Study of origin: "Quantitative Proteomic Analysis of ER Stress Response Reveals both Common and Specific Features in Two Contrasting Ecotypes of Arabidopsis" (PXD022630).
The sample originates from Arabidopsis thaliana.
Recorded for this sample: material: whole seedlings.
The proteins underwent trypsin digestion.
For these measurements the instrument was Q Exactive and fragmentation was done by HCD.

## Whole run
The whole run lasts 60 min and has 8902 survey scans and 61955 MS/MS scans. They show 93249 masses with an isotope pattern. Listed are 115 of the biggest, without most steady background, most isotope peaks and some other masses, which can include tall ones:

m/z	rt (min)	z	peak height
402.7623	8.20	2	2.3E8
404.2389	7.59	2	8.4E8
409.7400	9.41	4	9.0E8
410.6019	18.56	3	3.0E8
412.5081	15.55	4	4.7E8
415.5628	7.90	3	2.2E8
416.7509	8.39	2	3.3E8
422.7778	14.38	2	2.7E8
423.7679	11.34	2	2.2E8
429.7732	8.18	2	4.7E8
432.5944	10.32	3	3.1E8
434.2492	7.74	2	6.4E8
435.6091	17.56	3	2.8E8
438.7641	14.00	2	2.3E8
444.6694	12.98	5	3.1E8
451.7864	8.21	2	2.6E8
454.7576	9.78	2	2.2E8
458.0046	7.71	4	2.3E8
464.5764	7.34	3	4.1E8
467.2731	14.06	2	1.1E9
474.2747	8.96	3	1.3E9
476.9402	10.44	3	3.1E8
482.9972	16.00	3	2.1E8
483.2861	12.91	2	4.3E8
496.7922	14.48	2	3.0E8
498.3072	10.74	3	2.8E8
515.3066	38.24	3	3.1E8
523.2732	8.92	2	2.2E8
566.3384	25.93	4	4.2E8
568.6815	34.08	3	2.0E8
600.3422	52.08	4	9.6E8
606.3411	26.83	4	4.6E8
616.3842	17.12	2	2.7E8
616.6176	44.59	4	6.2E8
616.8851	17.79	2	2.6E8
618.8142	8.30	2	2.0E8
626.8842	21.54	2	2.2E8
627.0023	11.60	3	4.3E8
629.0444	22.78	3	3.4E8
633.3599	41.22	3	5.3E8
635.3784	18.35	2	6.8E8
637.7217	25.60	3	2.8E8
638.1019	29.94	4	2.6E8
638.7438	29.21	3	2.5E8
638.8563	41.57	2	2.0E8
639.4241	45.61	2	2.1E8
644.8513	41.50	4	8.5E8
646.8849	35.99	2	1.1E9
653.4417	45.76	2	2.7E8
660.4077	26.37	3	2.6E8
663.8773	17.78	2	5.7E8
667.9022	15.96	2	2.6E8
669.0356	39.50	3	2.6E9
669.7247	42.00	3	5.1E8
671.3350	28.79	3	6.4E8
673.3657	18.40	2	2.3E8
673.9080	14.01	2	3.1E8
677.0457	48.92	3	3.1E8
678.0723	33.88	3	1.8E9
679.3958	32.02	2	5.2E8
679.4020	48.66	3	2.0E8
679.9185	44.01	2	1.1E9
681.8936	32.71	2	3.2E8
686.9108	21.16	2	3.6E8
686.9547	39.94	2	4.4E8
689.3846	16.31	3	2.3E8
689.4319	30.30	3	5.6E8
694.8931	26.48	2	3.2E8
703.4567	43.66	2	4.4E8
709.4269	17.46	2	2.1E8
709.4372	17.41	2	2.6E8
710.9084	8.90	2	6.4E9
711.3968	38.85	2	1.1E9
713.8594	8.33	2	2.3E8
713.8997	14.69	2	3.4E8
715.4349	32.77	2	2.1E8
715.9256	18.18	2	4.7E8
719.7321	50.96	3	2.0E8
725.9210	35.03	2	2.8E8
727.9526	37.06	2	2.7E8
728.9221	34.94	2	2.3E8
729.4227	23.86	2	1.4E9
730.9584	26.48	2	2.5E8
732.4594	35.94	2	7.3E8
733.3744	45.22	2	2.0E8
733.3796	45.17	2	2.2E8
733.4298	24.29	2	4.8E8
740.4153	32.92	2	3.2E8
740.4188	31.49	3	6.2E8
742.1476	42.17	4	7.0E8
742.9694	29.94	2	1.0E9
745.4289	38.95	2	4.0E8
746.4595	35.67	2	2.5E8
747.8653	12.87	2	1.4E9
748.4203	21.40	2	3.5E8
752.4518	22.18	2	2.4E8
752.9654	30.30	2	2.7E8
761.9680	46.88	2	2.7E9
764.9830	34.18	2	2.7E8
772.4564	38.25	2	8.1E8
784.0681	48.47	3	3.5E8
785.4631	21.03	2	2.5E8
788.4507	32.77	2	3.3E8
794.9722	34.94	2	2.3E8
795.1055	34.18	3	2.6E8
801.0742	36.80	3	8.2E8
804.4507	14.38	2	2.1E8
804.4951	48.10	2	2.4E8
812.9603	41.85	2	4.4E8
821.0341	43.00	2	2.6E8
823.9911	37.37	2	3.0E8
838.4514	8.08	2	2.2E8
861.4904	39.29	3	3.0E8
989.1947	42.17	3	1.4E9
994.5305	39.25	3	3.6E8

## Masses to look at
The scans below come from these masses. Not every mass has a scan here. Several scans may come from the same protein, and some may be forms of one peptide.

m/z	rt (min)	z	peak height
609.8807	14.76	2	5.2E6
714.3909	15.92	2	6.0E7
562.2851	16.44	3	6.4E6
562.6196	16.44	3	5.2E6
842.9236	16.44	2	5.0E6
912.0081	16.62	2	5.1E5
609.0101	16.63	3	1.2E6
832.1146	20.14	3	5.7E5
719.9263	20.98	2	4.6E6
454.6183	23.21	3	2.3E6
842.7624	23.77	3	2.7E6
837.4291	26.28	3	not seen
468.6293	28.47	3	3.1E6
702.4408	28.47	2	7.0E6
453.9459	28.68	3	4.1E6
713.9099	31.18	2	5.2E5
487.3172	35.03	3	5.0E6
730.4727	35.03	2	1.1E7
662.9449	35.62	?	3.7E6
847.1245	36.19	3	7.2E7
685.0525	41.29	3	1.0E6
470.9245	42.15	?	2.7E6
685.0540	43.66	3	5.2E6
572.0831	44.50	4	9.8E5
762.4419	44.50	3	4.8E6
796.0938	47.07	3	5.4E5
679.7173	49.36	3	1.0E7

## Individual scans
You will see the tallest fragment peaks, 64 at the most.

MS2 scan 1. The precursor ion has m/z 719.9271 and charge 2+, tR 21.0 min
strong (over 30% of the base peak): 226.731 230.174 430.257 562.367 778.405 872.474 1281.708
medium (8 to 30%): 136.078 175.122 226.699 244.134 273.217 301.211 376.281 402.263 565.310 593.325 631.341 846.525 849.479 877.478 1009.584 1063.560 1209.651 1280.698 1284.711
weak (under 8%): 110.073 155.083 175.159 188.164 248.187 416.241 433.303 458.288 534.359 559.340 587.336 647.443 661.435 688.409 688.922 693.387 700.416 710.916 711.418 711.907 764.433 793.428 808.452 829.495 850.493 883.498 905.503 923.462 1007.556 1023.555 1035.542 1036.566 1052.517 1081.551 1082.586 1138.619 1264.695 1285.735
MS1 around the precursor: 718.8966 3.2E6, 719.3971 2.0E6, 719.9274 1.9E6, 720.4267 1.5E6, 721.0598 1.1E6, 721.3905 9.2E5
Top hit: [TMT6plex]-AEYQGVWK[TMT6plex] (prob. 0.99)
Fragment matches: 230.174 tag ion; 430.257 b2; 778.405 b5; 562.367 y2; 376.281 y1; 877.478 b6; 301.211 b1; 136.078 Imm-Y; 593.325 b3; 402.263 a2; 849.479 a6; 1009.584 y6; 273.217 a1; 846.525 y5; 1063.560 b7; 1138.619 y7; 829.495 y5-NH3; 711.418 p-NH3^2+; 661.435 y3; 850.493 a6 isotope; 710.916 p-H2O^2+

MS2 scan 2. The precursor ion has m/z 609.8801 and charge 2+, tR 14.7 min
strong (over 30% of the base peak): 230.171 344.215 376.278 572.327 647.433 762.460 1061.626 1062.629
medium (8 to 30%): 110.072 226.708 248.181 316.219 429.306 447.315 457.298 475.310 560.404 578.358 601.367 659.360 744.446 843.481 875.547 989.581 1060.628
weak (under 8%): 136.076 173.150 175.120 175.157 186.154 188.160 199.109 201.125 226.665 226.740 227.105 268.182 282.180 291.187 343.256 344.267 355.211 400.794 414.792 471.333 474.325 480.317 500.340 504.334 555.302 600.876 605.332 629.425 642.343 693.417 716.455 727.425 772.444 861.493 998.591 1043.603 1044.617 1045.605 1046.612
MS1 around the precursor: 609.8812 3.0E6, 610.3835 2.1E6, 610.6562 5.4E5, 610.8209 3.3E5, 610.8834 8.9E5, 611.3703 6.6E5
Top hit: [TMT6plex]-NLDSIAK[TMT6plex] (prob. 0.95); alternatively [TMT6plex]-NLDSLAK[TMT6plex] (prob. 0.05)
Fragment matches, taking the likeliest candidate: 647.433 y4; 572.327 b3; 230.171 tag ion; 344.215 b1; 762.460 y5; 376.278 y1; 457.298 b2; 447.315 y2; 429.306 a2; 659.360 b4; 316.219 a1; 601.367 p-NH3^2+; 875.547 y6; 560.404 y3; 843.481 b6; 744.446 y5-H2O; 772.444 b5; 600.876 p-H2O^2+; 555.302 b3-NH3; 201.125 internal SI; 629.425 y4-H2O

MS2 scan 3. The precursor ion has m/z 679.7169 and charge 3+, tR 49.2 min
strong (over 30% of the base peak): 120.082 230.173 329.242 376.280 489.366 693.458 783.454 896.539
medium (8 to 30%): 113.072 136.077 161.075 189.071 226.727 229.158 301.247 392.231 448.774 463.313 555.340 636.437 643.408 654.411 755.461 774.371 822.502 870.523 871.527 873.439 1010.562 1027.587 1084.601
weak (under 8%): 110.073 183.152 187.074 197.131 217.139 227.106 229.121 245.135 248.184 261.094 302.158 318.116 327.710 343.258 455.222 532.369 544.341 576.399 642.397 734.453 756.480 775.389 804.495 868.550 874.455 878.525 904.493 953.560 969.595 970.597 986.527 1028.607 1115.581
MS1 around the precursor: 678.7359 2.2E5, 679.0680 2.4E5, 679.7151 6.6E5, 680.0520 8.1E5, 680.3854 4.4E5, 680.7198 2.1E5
Top hit: [TMT6plex]-VPEVELMGMEGFIK[TMT6plex] (prob. 0.99)
Fragment matches: 783.454 b5; 376.280 y1; 489.366 y2; 693.458 y4; 230.173 tag ion; 896.539 b6; 329.242 b1; 120.082 Imm-F; 654.411 b4; 555.340 b3; 1084.601 b8; 822.502 y5; 636.437 y3; 189.071 internal MG; 1010.562 y7; 755.461 a5; 301.247 a1; 161.075 internal MG-CO; 1027.587 b7; 878.525 b6-H2O; 1028.607 b7 isotope; 227.106 internal PE; 261.094 internal ME; 318.116 internal GME; 455.222 internal PEVE; 302.158 internal LMG; 229.121 internal EV; 245.135 internal LM; 804.495 y5-H2O; 187.074 internal EG; 217.139 internal LM-CO; 868.550 a6

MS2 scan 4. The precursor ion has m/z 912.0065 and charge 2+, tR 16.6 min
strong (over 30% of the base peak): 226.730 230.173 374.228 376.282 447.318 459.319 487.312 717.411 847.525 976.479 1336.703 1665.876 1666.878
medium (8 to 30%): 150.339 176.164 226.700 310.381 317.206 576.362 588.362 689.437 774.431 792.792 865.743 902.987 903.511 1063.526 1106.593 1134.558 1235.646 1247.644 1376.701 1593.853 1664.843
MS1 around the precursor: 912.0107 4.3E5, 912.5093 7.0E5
Top hit: [TMT6plex]-SGITEGSDSALEAK[TMT6plex] (prob. 0.99)
Fragment matches: 230.173 tag ion; 447.318 y2; 976.479 b8; 376.282 y1; 487.312 b3; 847.525 y6; 459.319 a3; 374.228 b2; 717.411 b5; 1336.703 y11; 1106.593 y9; 576.362 y3; 1376.701 b12; 902.987 p-H2O^2+; 1134.558 b10; 1063.526 b9; 1235.646 y10; 317.206 b1; 588.362 b4; 689.437 y4; 774.431 b6; 1247.644 b11

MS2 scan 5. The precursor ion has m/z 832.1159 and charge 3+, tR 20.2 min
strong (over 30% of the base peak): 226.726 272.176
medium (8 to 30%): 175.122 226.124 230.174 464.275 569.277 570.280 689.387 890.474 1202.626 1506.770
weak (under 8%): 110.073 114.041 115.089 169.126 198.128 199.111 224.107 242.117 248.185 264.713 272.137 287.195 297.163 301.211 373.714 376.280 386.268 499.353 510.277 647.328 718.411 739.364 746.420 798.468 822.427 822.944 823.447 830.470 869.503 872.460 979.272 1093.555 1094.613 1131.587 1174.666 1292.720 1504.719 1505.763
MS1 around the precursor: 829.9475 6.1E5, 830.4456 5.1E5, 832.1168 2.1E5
Top hit: [TMT6plex]-AYPQGSGPSGAPTPQAGGVVVDPR (prob. 0.99)
Fragment matches: 272.176 y2; 464.275 b2; 230.174 tag ion; 175.122 y1; 890.474 b7; 1202.626 b11; 226.124 internal PQ; 689.387 b4; 1094.613 y11; 823.447 y18-NH3^2+ isotope; 869.503 y9; 1131.587 b10; 746.420 b5; 822.944 y18-NH3^2+; 1292.720 y13; 297.163 internal PQA; 224.107 internal SGP-H2O; 798.468 y8; 872.460 b7-H2O; 510.277 internal PQAGGV; 242.117 internal SGP; 301.211 b1; 199.111 internal PT; 822.427 y18-H2O^2+; 198.128 internal PQ-CO

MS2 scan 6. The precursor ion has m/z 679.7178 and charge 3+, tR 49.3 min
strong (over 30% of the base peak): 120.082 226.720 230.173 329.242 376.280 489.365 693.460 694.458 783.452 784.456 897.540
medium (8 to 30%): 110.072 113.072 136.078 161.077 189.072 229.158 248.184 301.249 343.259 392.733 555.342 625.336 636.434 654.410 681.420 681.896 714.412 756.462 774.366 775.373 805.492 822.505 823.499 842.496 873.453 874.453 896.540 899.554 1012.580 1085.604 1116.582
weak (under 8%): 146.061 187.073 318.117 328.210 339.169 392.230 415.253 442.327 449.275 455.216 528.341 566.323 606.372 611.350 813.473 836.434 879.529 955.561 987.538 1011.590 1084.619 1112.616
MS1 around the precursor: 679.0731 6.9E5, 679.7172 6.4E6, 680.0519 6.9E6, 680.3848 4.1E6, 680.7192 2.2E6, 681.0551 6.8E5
Same precursor as scan 3 and at about the same time. Shared peaks include that scan's b5, b6, b8, y1, y2, y3, y4 and y5.
Top hit: [TMT6plex]-VPEVELMGMEGFIK[TMT6plex] (prob. 0.99)
Fragment matches: 376.280 y1; 783.452 b5; 230.173 tag ion; 489.365 y2; 120.082 Imm-F; 329.242 b1; 693.460 y4; 896.540 b6; 555.342 b3; 654.410 b4; 636.434 y3; 301.249 a1; 822.505 y5; 455.216 internal PEVE; 1084.619 b8; 318.117 internal GME

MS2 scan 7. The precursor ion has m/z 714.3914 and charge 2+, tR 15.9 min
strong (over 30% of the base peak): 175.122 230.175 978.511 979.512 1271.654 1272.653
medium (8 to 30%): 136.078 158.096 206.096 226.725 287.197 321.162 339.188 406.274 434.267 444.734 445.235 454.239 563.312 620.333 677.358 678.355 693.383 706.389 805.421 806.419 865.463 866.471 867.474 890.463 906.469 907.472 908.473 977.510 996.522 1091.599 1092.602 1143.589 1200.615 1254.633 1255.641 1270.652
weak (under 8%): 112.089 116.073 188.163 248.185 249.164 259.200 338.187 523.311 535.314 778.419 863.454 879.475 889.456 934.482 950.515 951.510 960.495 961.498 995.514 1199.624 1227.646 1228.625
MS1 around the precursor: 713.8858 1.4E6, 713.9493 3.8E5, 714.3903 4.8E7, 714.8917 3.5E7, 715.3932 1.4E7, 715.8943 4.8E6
Top hit: [TMT6plex]-GFEGGQTALYR (prob. 0.99)
Fragment matches: 175.122 y1; 230.175 tag ion; 136.078 Imm-Y; 287.197 b1; 321.162 y2-NH3; 563.312 b3; 434.267 b2; 158.096 y1-NH3; 805.421 b6; 977.510 b8; 677.358 b5; 906.469 b7; 620.333 b4; 865.463 y8; 406.274 a2; 112.089 Imm-R-NH3; 259.200 a1; 338.187 y2; 960.495 b8-NH3; 535.314 a3

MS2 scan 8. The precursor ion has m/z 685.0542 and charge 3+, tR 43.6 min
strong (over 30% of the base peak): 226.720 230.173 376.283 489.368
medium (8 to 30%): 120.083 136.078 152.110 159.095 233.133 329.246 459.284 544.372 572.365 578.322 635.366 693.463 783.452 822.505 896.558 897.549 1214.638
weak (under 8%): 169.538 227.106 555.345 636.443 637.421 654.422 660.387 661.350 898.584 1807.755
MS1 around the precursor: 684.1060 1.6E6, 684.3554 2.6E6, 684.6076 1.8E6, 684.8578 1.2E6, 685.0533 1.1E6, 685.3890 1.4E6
Relative to scan 6, this peptide measures about 16.01 Da heavier. Recurring here: that scan's b4, b5, b6, y1, y2, y3, y4 and y5.
Top hit: [TMT6plex]-VPEVELM[Oxidation]GMEGFIK[TMT6plex] (prob. 0.50); alternatively [TMT6plex]-VPEVELMGM[Oxidation]EGFIK[TMT6plex] (prob. 0.50)
Fragment matches, taking the likeliest candidate: 376.283 y1; 230.173 tag ion; 489.368 y2; 783.452 b5; 120.083 Imm-F; 329.246 b1; 693.463 y4; 896.558 b6; 822.505 y5; 897.549 b6 isotope; 654.422 b4; 636.443 y3; 555.345 b3

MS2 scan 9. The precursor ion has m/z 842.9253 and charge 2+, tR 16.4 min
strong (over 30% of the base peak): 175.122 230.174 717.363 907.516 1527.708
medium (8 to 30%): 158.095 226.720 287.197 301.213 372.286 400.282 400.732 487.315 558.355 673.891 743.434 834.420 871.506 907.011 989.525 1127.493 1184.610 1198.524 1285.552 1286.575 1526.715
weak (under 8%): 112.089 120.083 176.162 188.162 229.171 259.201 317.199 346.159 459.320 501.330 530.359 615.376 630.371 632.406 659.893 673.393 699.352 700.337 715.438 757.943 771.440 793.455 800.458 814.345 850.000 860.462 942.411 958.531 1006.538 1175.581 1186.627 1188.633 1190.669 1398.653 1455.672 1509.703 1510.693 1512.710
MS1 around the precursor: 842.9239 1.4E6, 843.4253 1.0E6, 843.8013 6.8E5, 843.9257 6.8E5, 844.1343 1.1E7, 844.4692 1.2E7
Top hit: [TMT6plex]-GISAGQGASC[Carbamidomethyl]GFGMR (prob. 0.99)
Fragment matches: 230.174 tag ion; 175.122 y1; 287.197 b1; 400.282 b2; 372.286 a2; 1285.552 y13; 487.315 b3; 871.506 b8; 743.434 b6; 1127.493 y11; 1286.575 y13 isotope; 558.355 b4; 1198.524 y12; 834.420 p-NH3^2+; 158.095 y1-NH3; 800.458 b7; 942.411 y9; 958.531 b9; 1398.653 y14; 120.083 Imm-F; 1175.581 b11; 346.159 y3-NH3; 112.089 Imm-R-NH3; 814.345 y7; 615.376 b5; 715.438 a6; 459.320 a3; 530.359 a4; 259.201 a1

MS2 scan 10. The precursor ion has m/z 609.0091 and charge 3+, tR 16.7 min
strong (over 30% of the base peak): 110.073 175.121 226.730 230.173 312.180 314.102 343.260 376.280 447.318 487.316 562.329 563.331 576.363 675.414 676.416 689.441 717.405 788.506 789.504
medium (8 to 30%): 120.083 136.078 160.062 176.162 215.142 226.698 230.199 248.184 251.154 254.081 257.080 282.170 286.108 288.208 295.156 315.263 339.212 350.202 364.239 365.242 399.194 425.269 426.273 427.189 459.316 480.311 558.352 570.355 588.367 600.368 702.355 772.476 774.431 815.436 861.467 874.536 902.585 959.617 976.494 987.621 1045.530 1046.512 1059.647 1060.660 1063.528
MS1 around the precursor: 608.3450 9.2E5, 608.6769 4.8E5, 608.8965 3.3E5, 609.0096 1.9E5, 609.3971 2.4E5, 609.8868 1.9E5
Top hit: [TMT6plex]-SGITEGSDSALEAK[TMT6plex] isolated at M+2 (prob. 0.99)
Fragment matches: 230.173 tag ion; 576.363 y3; 376.280 y1; 447.318 y2; 717.405 b5; 487.316 b3; 689.441 y4; 588.367 b4; 774.431 b6; 976.494 b8; 570.355 b4-H2O; 1063.528 b9; 459.316 a3; 1045.530 b9-H2O; 558.352 y3-H2O; 861.467 b7

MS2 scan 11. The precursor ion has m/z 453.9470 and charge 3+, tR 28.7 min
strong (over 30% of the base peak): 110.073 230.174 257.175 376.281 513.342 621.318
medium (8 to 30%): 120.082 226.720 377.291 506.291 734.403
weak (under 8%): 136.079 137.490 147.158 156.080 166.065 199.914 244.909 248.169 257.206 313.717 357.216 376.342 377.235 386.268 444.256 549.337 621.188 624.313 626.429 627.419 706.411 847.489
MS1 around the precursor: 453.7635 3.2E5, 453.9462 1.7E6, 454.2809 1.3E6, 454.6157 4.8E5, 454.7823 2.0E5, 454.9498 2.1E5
Top hit: [TMT6plex]-FEDLLHK[TMT6plex] (prob. 0.99)
Fragment matches: 621.318 b3; 110.073 Imm-H; 376.281 y1; 257.175 y2^2+; 513.342 y2; 230.174 tag ion; 734.403 b4; 120.082 Imm-F; 506.291 b2; 377.291 y1 isotope; 706.411 a4; 847.489 b5; 626.429 y3; 313.717 y3^2+

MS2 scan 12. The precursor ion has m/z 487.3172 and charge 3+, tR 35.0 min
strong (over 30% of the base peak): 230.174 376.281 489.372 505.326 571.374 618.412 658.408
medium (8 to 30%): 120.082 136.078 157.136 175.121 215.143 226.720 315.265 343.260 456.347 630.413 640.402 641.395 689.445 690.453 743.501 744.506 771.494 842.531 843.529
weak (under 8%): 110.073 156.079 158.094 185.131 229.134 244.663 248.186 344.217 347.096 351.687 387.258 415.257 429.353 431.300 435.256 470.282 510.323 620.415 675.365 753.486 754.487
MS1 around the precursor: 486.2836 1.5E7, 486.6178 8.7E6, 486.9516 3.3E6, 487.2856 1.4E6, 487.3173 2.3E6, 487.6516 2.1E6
Top hit: [TMT6plex]-LIDSIAIEK[TMT6plex] (prob. 0.99)
Fragment matches: 505.326 y2; 658.408 b4; 376.281 y1; 571.374 b3; 230.174 tag ion; 618.412 y3; 157.136 internal IA-CO; 771.494 b5; 343.260 b1; 640.402 b4-H2O; 842.531 b6; 689.445 y4; 456.347 b2; 315.265 a1; 743.501 a5; 630.413 a4; 185.131 internal IA; 753.486 b5-H2O

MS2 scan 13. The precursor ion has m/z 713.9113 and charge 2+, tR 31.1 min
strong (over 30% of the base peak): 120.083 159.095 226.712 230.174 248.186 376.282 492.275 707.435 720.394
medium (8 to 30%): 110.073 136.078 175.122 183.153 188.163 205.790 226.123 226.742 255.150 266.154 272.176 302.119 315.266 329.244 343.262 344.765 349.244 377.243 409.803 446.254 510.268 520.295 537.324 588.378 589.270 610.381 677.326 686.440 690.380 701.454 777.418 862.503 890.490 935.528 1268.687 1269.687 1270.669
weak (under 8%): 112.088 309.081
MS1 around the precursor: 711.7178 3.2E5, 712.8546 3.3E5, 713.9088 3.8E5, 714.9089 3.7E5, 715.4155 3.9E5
Top hit: [TMT6plex]-FDLN[Deamidated]GIPPAPR (prob. 0.99)
Fragment matches: 230.174 tag ion; 707.435 y7; 120.083 Imm-F; 720.394 b4; 492.275 b2; 777.418 b5; 520.295 y5-NH3; 890.490 b6; 537.324 y5; 175.122 y1; 862.503 a6; 255.150 y2-NH3; 266.154 internal PPA; 272.176 y2; 935.528 y9; 349.244 a1; 377.243 b1; 112.088 Imm-R-NH3

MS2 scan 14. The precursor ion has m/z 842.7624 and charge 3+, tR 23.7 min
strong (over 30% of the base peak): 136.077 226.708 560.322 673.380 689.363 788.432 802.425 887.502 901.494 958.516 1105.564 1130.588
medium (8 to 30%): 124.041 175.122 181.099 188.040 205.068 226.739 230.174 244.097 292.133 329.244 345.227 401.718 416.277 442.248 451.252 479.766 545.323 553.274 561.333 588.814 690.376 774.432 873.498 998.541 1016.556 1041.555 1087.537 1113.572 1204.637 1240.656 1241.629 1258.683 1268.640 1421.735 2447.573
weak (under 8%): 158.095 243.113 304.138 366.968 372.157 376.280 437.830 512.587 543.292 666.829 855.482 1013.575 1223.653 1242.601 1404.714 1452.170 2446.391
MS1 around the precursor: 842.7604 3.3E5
Top hit: [TMT6plex]-VSEQEVGM[Oxidation]YQNEVVESQGIR (prob. 0.99)
Fragment matches: 802.425 b5; 788.432 y7; 901.494 b6; 689.363 y6; 958.516 b7; 887.502 y8; 1130.588 y10; 560.322 y5; 136.077 Imm-Y; 673.380 b4; 1105.564 b8; 175.122 y1; 205.068 internal GM[Oxidation]; 1016.556 y9; 1241.629 y11-NH3; 230.174 tag ion; 545.323 b3; 1041.555 b8-CH4SO; 329.244 b1; 873.498 a6; 774.432 a5; 1113.572 y10-NH3; 345.227 y3; 561.333 y5 isotope; 1258.683 y11; 690.376 y6 isotope; 292.133 internal YQ; 1240.656 y11-H2O; 1421.735 y12; 1087.537 b8-H2O; 244.097 internal NE; 416.277 b2; 998.541 y9-H2O; 1268.640 b9; 543.292 y5-NH3; 1404.714 y12-NH3; 158.095 y1-NH3; 243.113 internal QN; 304.138 internal VGM[Oxidation]; 372.157 internal QNE

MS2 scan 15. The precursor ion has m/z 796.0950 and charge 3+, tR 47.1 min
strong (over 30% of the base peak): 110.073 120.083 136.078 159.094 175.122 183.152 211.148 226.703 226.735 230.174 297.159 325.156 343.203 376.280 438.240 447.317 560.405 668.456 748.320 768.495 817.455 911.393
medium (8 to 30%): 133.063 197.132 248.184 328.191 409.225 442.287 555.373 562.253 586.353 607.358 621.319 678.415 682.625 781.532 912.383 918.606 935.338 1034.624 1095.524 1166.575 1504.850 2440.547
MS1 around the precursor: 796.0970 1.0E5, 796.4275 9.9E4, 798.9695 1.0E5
Top hit: [TMT6plex]-C[Carbamidomethyl]GDADYLAAWDHILIPVAR isolated at M+1 (prob. 0.99)
Fragment matches: 230.174 tag ion; 748.320 b5; 159.094 Imm-W; 110.073 Imm-H; 911.393 b6; 136.078 Imm-Y; 668.456 y6; 175.122 y1; 781.532 y7; 442.287 y4; 918.606 y8; 1095.524 b8; 562.253 b3; 1166.575 b9; 912.383 b6 isotope; 555.373 y5

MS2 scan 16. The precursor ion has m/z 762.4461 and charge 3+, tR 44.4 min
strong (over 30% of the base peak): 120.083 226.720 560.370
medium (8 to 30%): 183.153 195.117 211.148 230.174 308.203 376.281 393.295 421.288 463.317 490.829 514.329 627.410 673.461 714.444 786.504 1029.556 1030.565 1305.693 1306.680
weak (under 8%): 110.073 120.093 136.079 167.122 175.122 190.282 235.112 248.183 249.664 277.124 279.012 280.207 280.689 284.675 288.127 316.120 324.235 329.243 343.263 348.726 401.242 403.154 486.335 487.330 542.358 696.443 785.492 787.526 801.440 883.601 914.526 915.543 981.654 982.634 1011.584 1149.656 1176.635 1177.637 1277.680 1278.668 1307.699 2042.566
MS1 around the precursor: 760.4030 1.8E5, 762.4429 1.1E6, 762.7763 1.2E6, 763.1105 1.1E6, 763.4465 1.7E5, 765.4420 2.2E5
Top hit: [TMT6plex]-GNLLSAEDFEPPLIPSK[TMT6plex] (prob. 0.99)
Fragment matches: 560.370 y3; 120.083 Imm-F; 230.174 tag ion; 1030.565 b8 isotope; 1029.556 b8; 211.148 internal PL; 376.281 y1; 308.203 internal PPL; 514.329 b3; 490.829 y7^2+; 627.410 b4; 714.444 b5; 1306.680 b10 isotope; 421.288 internal PPLI; 183.153 internal PL-CO; 1305.693 b10; 463.317 y2; 195.117 internal PP; 673.461 y4; 401.242 b2; 883.601 y6; 1307.699 b10 2nd isotope; 914.526 b7; 280.689 y3^2+; 486.335 a3; 1278.668 a10 isotope; 915.543 b7 isotope; 785.492 b6; 1277.680 a10; 1176.635 b9; 403.154 internal SAED; 277.124 internal FE; 316.120 internal AED; 324.235 internal PLI; 696.443 b5-H2O; 288.127 internal SAE; 487.330 a3 isotope; 542.358 y3-H2O; 167.122 internal PP-CO

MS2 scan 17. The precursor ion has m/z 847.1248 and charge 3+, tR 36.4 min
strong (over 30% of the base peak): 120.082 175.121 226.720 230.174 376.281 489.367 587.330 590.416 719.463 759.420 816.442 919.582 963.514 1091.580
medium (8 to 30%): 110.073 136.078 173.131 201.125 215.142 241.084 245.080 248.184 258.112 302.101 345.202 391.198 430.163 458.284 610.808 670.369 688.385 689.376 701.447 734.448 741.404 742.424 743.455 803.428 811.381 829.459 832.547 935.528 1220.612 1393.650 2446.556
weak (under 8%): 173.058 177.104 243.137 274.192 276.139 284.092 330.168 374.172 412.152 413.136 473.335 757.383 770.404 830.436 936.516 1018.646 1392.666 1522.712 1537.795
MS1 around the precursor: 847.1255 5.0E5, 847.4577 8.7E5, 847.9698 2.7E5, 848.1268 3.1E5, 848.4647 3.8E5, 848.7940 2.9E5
Top hit: [TMT6plex]-DIETAGFQEGDEVSLETLK[TMT6plex] (prob. 0.99)
Fragment matches: 376.281 y1; 816.442 b6; 120.082 Imm-F; 230.174 tag ion; 590.416 y3; 919.582 y6; 719.463 y4; 963.514 b7; 759.420 b5; 489.367 y2; 1091.580 b8; 587.330 b3; 688.385 b4; 832.547 y5; 935.528 a7; 245.080 internal DE; 1220.612 b9; 302.101 internal EGD; 345.202 b1; 258.112 internal QE; 201.125 internal SL; 701.447 y4-H2O; 458.284 b2; 215.142 internal TL; 173.131 internal SL-CO; 741.404 b5-H2O; 689.376 b4 isotope; 1393.650 b11 isotope; 670.369 b4-H2O; 430.163 internal QEGD; 173.058 internal GD; 284.092 internal EGD-H2O; 1018.646 y7; 276.139 internal FQ; 936.516 a7 isotope; 1392.666 b11; 330.168 internal SLE; 243.137 internal IE

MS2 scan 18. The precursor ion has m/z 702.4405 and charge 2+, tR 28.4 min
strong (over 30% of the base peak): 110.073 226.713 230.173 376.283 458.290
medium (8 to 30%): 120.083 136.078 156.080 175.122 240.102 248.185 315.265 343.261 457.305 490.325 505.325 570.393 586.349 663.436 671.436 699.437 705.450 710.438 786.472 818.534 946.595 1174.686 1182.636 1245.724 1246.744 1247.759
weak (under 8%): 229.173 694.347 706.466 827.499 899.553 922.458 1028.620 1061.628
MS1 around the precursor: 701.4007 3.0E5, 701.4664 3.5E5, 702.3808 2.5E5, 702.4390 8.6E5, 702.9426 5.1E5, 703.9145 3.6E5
Top hit: [TMT6plex]-LDQISLEK[TMT6plex] (prob. 0.99)
Fragment matches: 230.173 tag ion; 458.290 b2; 376.283 y1; 699.437 b4; 705.450 y4; 586.349 b3; 946.595 y6; 786.472 b5; 505.325 y2; 671.436 a4; 343.261 b1; 818.534 y5; 315.265 a1; 899.553 b6; 1061.628 y7

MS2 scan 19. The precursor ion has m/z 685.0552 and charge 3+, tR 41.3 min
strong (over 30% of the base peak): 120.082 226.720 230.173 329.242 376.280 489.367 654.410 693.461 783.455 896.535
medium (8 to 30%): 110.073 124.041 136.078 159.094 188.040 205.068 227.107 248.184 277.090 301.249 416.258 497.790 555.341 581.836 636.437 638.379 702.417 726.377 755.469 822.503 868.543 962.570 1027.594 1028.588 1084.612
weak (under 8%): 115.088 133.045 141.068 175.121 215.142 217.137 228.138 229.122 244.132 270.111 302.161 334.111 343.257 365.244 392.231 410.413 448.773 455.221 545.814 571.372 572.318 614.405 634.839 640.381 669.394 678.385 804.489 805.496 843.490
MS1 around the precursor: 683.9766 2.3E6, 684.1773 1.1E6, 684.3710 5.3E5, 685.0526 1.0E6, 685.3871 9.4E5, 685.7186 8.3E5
Against scan 6, this peptide measures about 16.01 Da heavier. The peaks in common include that scan's b5, b6, b8, y1, y2, y3, y4 and y5.
Top hit: [TMT6plex]-VPEVELMGM[Oxidation]EGFIK[TMT6plex] (prob. 0.95)
Fragment matches: 783.455 b5; 376.280 y1; 230.173 tag ion; 489.367 y2; 693.461 y4; 120.082 Imm-F; 896.535 b6; 329.242 b1; 654.410 b4; 555.341 b3; 822.503 y5; 636.437 y3; 301.249 a1; 205.068 internal GM[Oxidation]; 962.570 y7-CH4SO; 1084.612 b8; 277.090 internal M[Oxidation]E; 227.107 internal PE; 755.469 a5; 868.543 a6; 334.111 internal GM[Oxidation]E; 229.122 internal EV; 455.221 internal PEVE; 804.489 y5-H2O; 302.161 internal LMG

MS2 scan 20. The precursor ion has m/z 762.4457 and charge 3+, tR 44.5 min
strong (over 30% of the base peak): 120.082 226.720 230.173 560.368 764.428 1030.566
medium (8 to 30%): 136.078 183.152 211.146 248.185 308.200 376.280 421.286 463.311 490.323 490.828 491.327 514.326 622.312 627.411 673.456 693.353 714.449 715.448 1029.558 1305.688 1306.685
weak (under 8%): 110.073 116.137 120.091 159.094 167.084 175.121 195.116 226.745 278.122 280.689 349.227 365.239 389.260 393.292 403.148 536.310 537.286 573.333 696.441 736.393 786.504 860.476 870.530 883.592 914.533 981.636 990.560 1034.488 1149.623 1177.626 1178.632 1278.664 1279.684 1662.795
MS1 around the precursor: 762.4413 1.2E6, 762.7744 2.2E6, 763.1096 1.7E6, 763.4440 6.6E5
Same precursor as scan 16 and at about the same time. Shared peaks include scan 16's b10, y1, y2, y3, y3^2+, y4, y6 and y7^2+.
Top hit: [TMT6plex]-GNLLSAEDFEPPLIPSK[TMT6plex] (prob. 0.99)
Fragment matches: 560.368 y3; 120.082 Imm-F; 230.173 tag ion; 376.280 y1; 308.200 internal PPL; 1029.558 b8; 514.326 b3; 627.411 b4; 490.828 y7^2+; 421.286 internal PPLI; 714.449 b5; 463.311 y2; 673.456 y4; 1305.688 b10; 280.689 y3^2+; 883.592 y6; 914.533 b7; 696.441 b5-H2O; 403.148 internal SAED

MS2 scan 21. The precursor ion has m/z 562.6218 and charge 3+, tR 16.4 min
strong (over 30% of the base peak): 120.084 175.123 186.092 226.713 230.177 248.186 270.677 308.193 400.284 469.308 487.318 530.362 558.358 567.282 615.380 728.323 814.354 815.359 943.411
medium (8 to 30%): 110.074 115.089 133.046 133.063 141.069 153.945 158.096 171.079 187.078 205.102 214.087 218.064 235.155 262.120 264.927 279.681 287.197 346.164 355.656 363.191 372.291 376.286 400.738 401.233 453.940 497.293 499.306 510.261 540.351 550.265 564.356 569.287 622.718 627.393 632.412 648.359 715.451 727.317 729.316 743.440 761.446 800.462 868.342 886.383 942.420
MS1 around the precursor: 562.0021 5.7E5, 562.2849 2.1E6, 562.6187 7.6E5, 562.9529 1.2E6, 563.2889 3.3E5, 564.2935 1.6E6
Top hit: [TMT6plex]-GISAGQGASC[Carbamidomethyl]GFGMR isolated at M+1 (prob. 0.99)
Fragment matches: 558.358 b4; 487.318 b3; 567.282 y5; 615.380 b5; 815.359 y7 isotope; 469.308 b3-H2O; 814.354 y7; 175.123 y1; 943.411 y9 isotope; 728.323 y6 isotope; 230.177 tag ion; 400.284 b2; 186.092 internal GQ; 120.084 Imm-F; 530.362 a4; 743.440 b6; 727.317 y6; 942.420 y9; 363.191 y3; 800.462 b7; 133.046 Imm-C(cam); 510.261 y4; 158.096 y1-NH3; 372.291 a2; 715.451 a6; 729.316 y6 2nd isotope; 346.164 y3-NH3; 287.197 b1; 540.351 b4-H2O; 218.064 internal C[Carbamidomethyl]G; 205.102 internal GF; 262.120 internal GFG

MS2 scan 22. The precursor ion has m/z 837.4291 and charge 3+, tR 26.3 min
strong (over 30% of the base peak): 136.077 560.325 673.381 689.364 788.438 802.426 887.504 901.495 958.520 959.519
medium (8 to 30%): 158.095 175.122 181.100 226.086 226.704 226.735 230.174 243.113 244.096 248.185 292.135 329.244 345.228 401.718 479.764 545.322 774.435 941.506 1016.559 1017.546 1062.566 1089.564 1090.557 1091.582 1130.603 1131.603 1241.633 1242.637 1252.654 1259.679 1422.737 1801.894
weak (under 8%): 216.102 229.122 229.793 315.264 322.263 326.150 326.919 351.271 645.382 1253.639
Relative to scan 14, the neutral mass is about 16.00 Da lighter. Recurring here: that scan's y1, y3, y5, y6, y7, y8, y9 and y10. Moved by the same mass: scan 14's b8 to 1089.564.
Top hit: [TMT6plex]-VSEQEVGMYQNEVVESQGIR (prob. 0.99)
Fragment matches: 136.077 Imm-Y; 802.426 b5; 959.519 b7 isotope; 958.520 b7; 788.438 y7; 887.504 y8; 673.381 b4; 560.325 y5; 689.364 y6; 901.495 b6; 1090.557 b8 isotope; 1089.564 b8; 545.322 b3; 1131.603 y10 isotope; 292.135 internal YQ; 1130.603 y10; 175.122 y1; 230.174 tag ion; 774.435 a5; 1016.559 y9; 244.096 internal NE; 1017.546 y9 isotope; 329.244 b1; 941.506 b7-NH3; 158.095 y1-NH3; 1241.633 y11-NH3; 345.228 y3; 243.113 internal QN; 226.086 internal NE-H2O; 216.102 internal SQ; 229.122 internal EV; 645.382 a4

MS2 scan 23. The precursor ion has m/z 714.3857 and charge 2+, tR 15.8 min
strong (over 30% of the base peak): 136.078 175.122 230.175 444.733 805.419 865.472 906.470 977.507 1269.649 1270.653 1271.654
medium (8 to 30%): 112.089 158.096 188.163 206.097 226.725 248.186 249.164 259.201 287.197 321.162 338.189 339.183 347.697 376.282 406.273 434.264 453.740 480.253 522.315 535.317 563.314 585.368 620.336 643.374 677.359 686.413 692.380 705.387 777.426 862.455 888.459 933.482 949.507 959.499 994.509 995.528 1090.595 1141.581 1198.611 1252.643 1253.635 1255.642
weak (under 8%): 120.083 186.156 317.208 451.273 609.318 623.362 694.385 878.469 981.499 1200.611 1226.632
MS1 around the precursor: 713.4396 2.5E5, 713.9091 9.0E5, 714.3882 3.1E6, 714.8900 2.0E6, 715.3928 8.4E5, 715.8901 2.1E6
Same precursor as scan 7 and at about the same time. Shared peaks include scan 7's b4, b5, b6, b7, b8, y1, y2 and y8.
Top hit: [TMT6plex]-GFEGGQTALYR (prob. 0.99)
Fragment matches: 175.122 y1; 230.175 tag ion; 977.507 b8; 136.078 Imm-Y; 865.472 y8; 906.470 b7; 805.419 b6; 563.314 b3; 321.162 y2-NH3; 677.359 b5; 287.197 b1; 1090.595 b9; 434.264 b2; 158.096 y1-NH3; 406.273 a2; 620.336 b4; 994.509 y9; 888.459 b7-H2O; 1141.581 y10; 535.317 a3; 338.189 y2; 705.387 p-H2O^2+; 995.528 y9 isotope; 777.426 a6; 959.499 b8-H2O; 522.315 y4; 949.507 a8; 259.201 a1; 112.089 Imm-R-NH3; 120.083 Imm-F; 878.469 a7; 623.362 y5; 451.273 y3

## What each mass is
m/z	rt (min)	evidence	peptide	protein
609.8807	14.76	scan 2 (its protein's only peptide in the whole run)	[TMT6plex]-NLDSIAK[TMT6plex]	HDA5 (rests on one peptide)
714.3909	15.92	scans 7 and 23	[TMT6plex]-GFEGGQTALYR	RPL15
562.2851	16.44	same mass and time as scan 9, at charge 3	[TMT6plex]-GISAGQGASC[Carbamidomethyl]GFGMR	RPL15
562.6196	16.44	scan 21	[TMT6plex]-GISAGQGASC[Carbamidomethyl]GFGMR isolated at M+1	RPL15
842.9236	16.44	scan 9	[TMT6plex]-GISAGQGASC[Carbamidomethyl]GFGMR	RPL15
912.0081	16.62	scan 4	[TMT6plex]-SGITEGSDSALEAK[TMT6plex]	indole-3-glycerol-phosphate synthase (A0A7G2FGM4)
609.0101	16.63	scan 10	[TMT6plex]-SGITEGSDSALEAK[TMT6plex] isolated at M+2	indole-3-glycerol-phosphate synthase (A0A7G2FGM4)
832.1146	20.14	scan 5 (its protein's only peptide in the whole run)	[TMT6plex]-AYPQGSGPSGAPTPQAGGVVVDPR	hypothetical protein (A0A178UDF3) (rests on one peptide)
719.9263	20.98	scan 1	[TMT6plex]-AEYQGVWK[TMT6plex]	At5g07340
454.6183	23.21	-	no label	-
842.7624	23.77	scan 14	[TMT6plex]-VSEQEVGM[Oxidation]YQNEVVESQGIR	indole-3-glycerol-phosphate synthase (A0A7G2FGM4)
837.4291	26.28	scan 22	[TMT6plex]-VSEQEVGMYQNEVVESQGIR	indole-3-glycerol-phosphate synthase (A0A7G2FGM4)
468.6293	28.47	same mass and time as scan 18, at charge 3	[TMT6plex]-LDQISLEK[TMT6plex]	GBPL3
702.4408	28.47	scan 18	[TMT6plex]-LDQISLEK[TMT6plex]	GBPL3
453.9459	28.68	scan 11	[TMT6plex]-FEDLLHK[TMT6plex]	GBPL3
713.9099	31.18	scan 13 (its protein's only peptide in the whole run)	[TMT6plex]-FDLN[Deamidated]GIPPAPR	BIP1 (rests on one peptide)
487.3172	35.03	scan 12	[TMT6plex]-LIDSIAIEK[TMT6plex]	GBPL3
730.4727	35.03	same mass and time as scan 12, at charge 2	[TMT6plex]-LIDSIAIEK[TMT6plex]	GBPL3
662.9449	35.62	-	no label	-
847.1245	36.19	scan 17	[TMT6plex]-DIETAGFQEGDEVSLETLK[TMT6plex]	RPL15
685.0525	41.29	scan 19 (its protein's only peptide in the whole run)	[TMT6plex]-VPEVELMGM[Oxidation]EGFIK[TMT6plex]	FTRA2 (rests on one peptide)
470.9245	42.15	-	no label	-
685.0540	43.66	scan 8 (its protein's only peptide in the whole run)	[TMT6plex]-VPEVELM[Oxidation]GMEGFIK[TMT6plex] (site uncertain)	FTRA2 (rests on one peptide)
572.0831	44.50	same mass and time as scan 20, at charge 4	[TMT6plex]-GNLLSAEDFEPPLIPSK[TMT6plex]	At5g07340
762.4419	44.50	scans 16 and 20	[TMT6plex]-GNLLSAEDFEPPLIPSK[TMT6plex]	At5g07340
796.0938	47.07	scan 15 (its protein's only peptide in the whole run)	[TMT6plex]-C[Carbamidomethyl]GDADYLAAWDHILIPVAR isolated at M+1	HDA5 (rests on one peptide)
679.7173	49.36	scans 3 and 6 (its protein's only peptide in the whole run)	[TMT6plex]-VPEVELMGMEGFIK[TMT6plex]	FTRA2 (rests on one peptide)

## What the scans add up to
- Scans 1, 16 and 20: 2 peptides of Calnexin homolog 2 (At5g07340, Q38798). These scans cover residues 49-56 and 207-223 of its 532 residues.
- Scans 2 and 15: 2 peptides of Histone deacetylase 5 (HDA5, Q8RX28). These scans cover residues 259-277 and 332-338 of its 660 residues.
- Scans 4, 10, 14 and 22: 2 peptides of indole-3-glycerol-phosphate synthase (AT9943_LOCUS21613, A0A7G2FGM4). These scans cover residues 148-181 of its 482 residues.
- Scans 7, 9, 17, 21 and 23: 3 peptides of Large ribosomal subunit protein uL15c (RPL15, P25873). These scans cover residues 102-116, 129-139 and 165-183 of its 277 residues.
- Scans 11, 12 and 18: 3 peptides of Guanylate-binding family protein (GBPL3, F4KG14). These scans cover residues 281-288, 409-415 and 504-512 of its 1082 residues.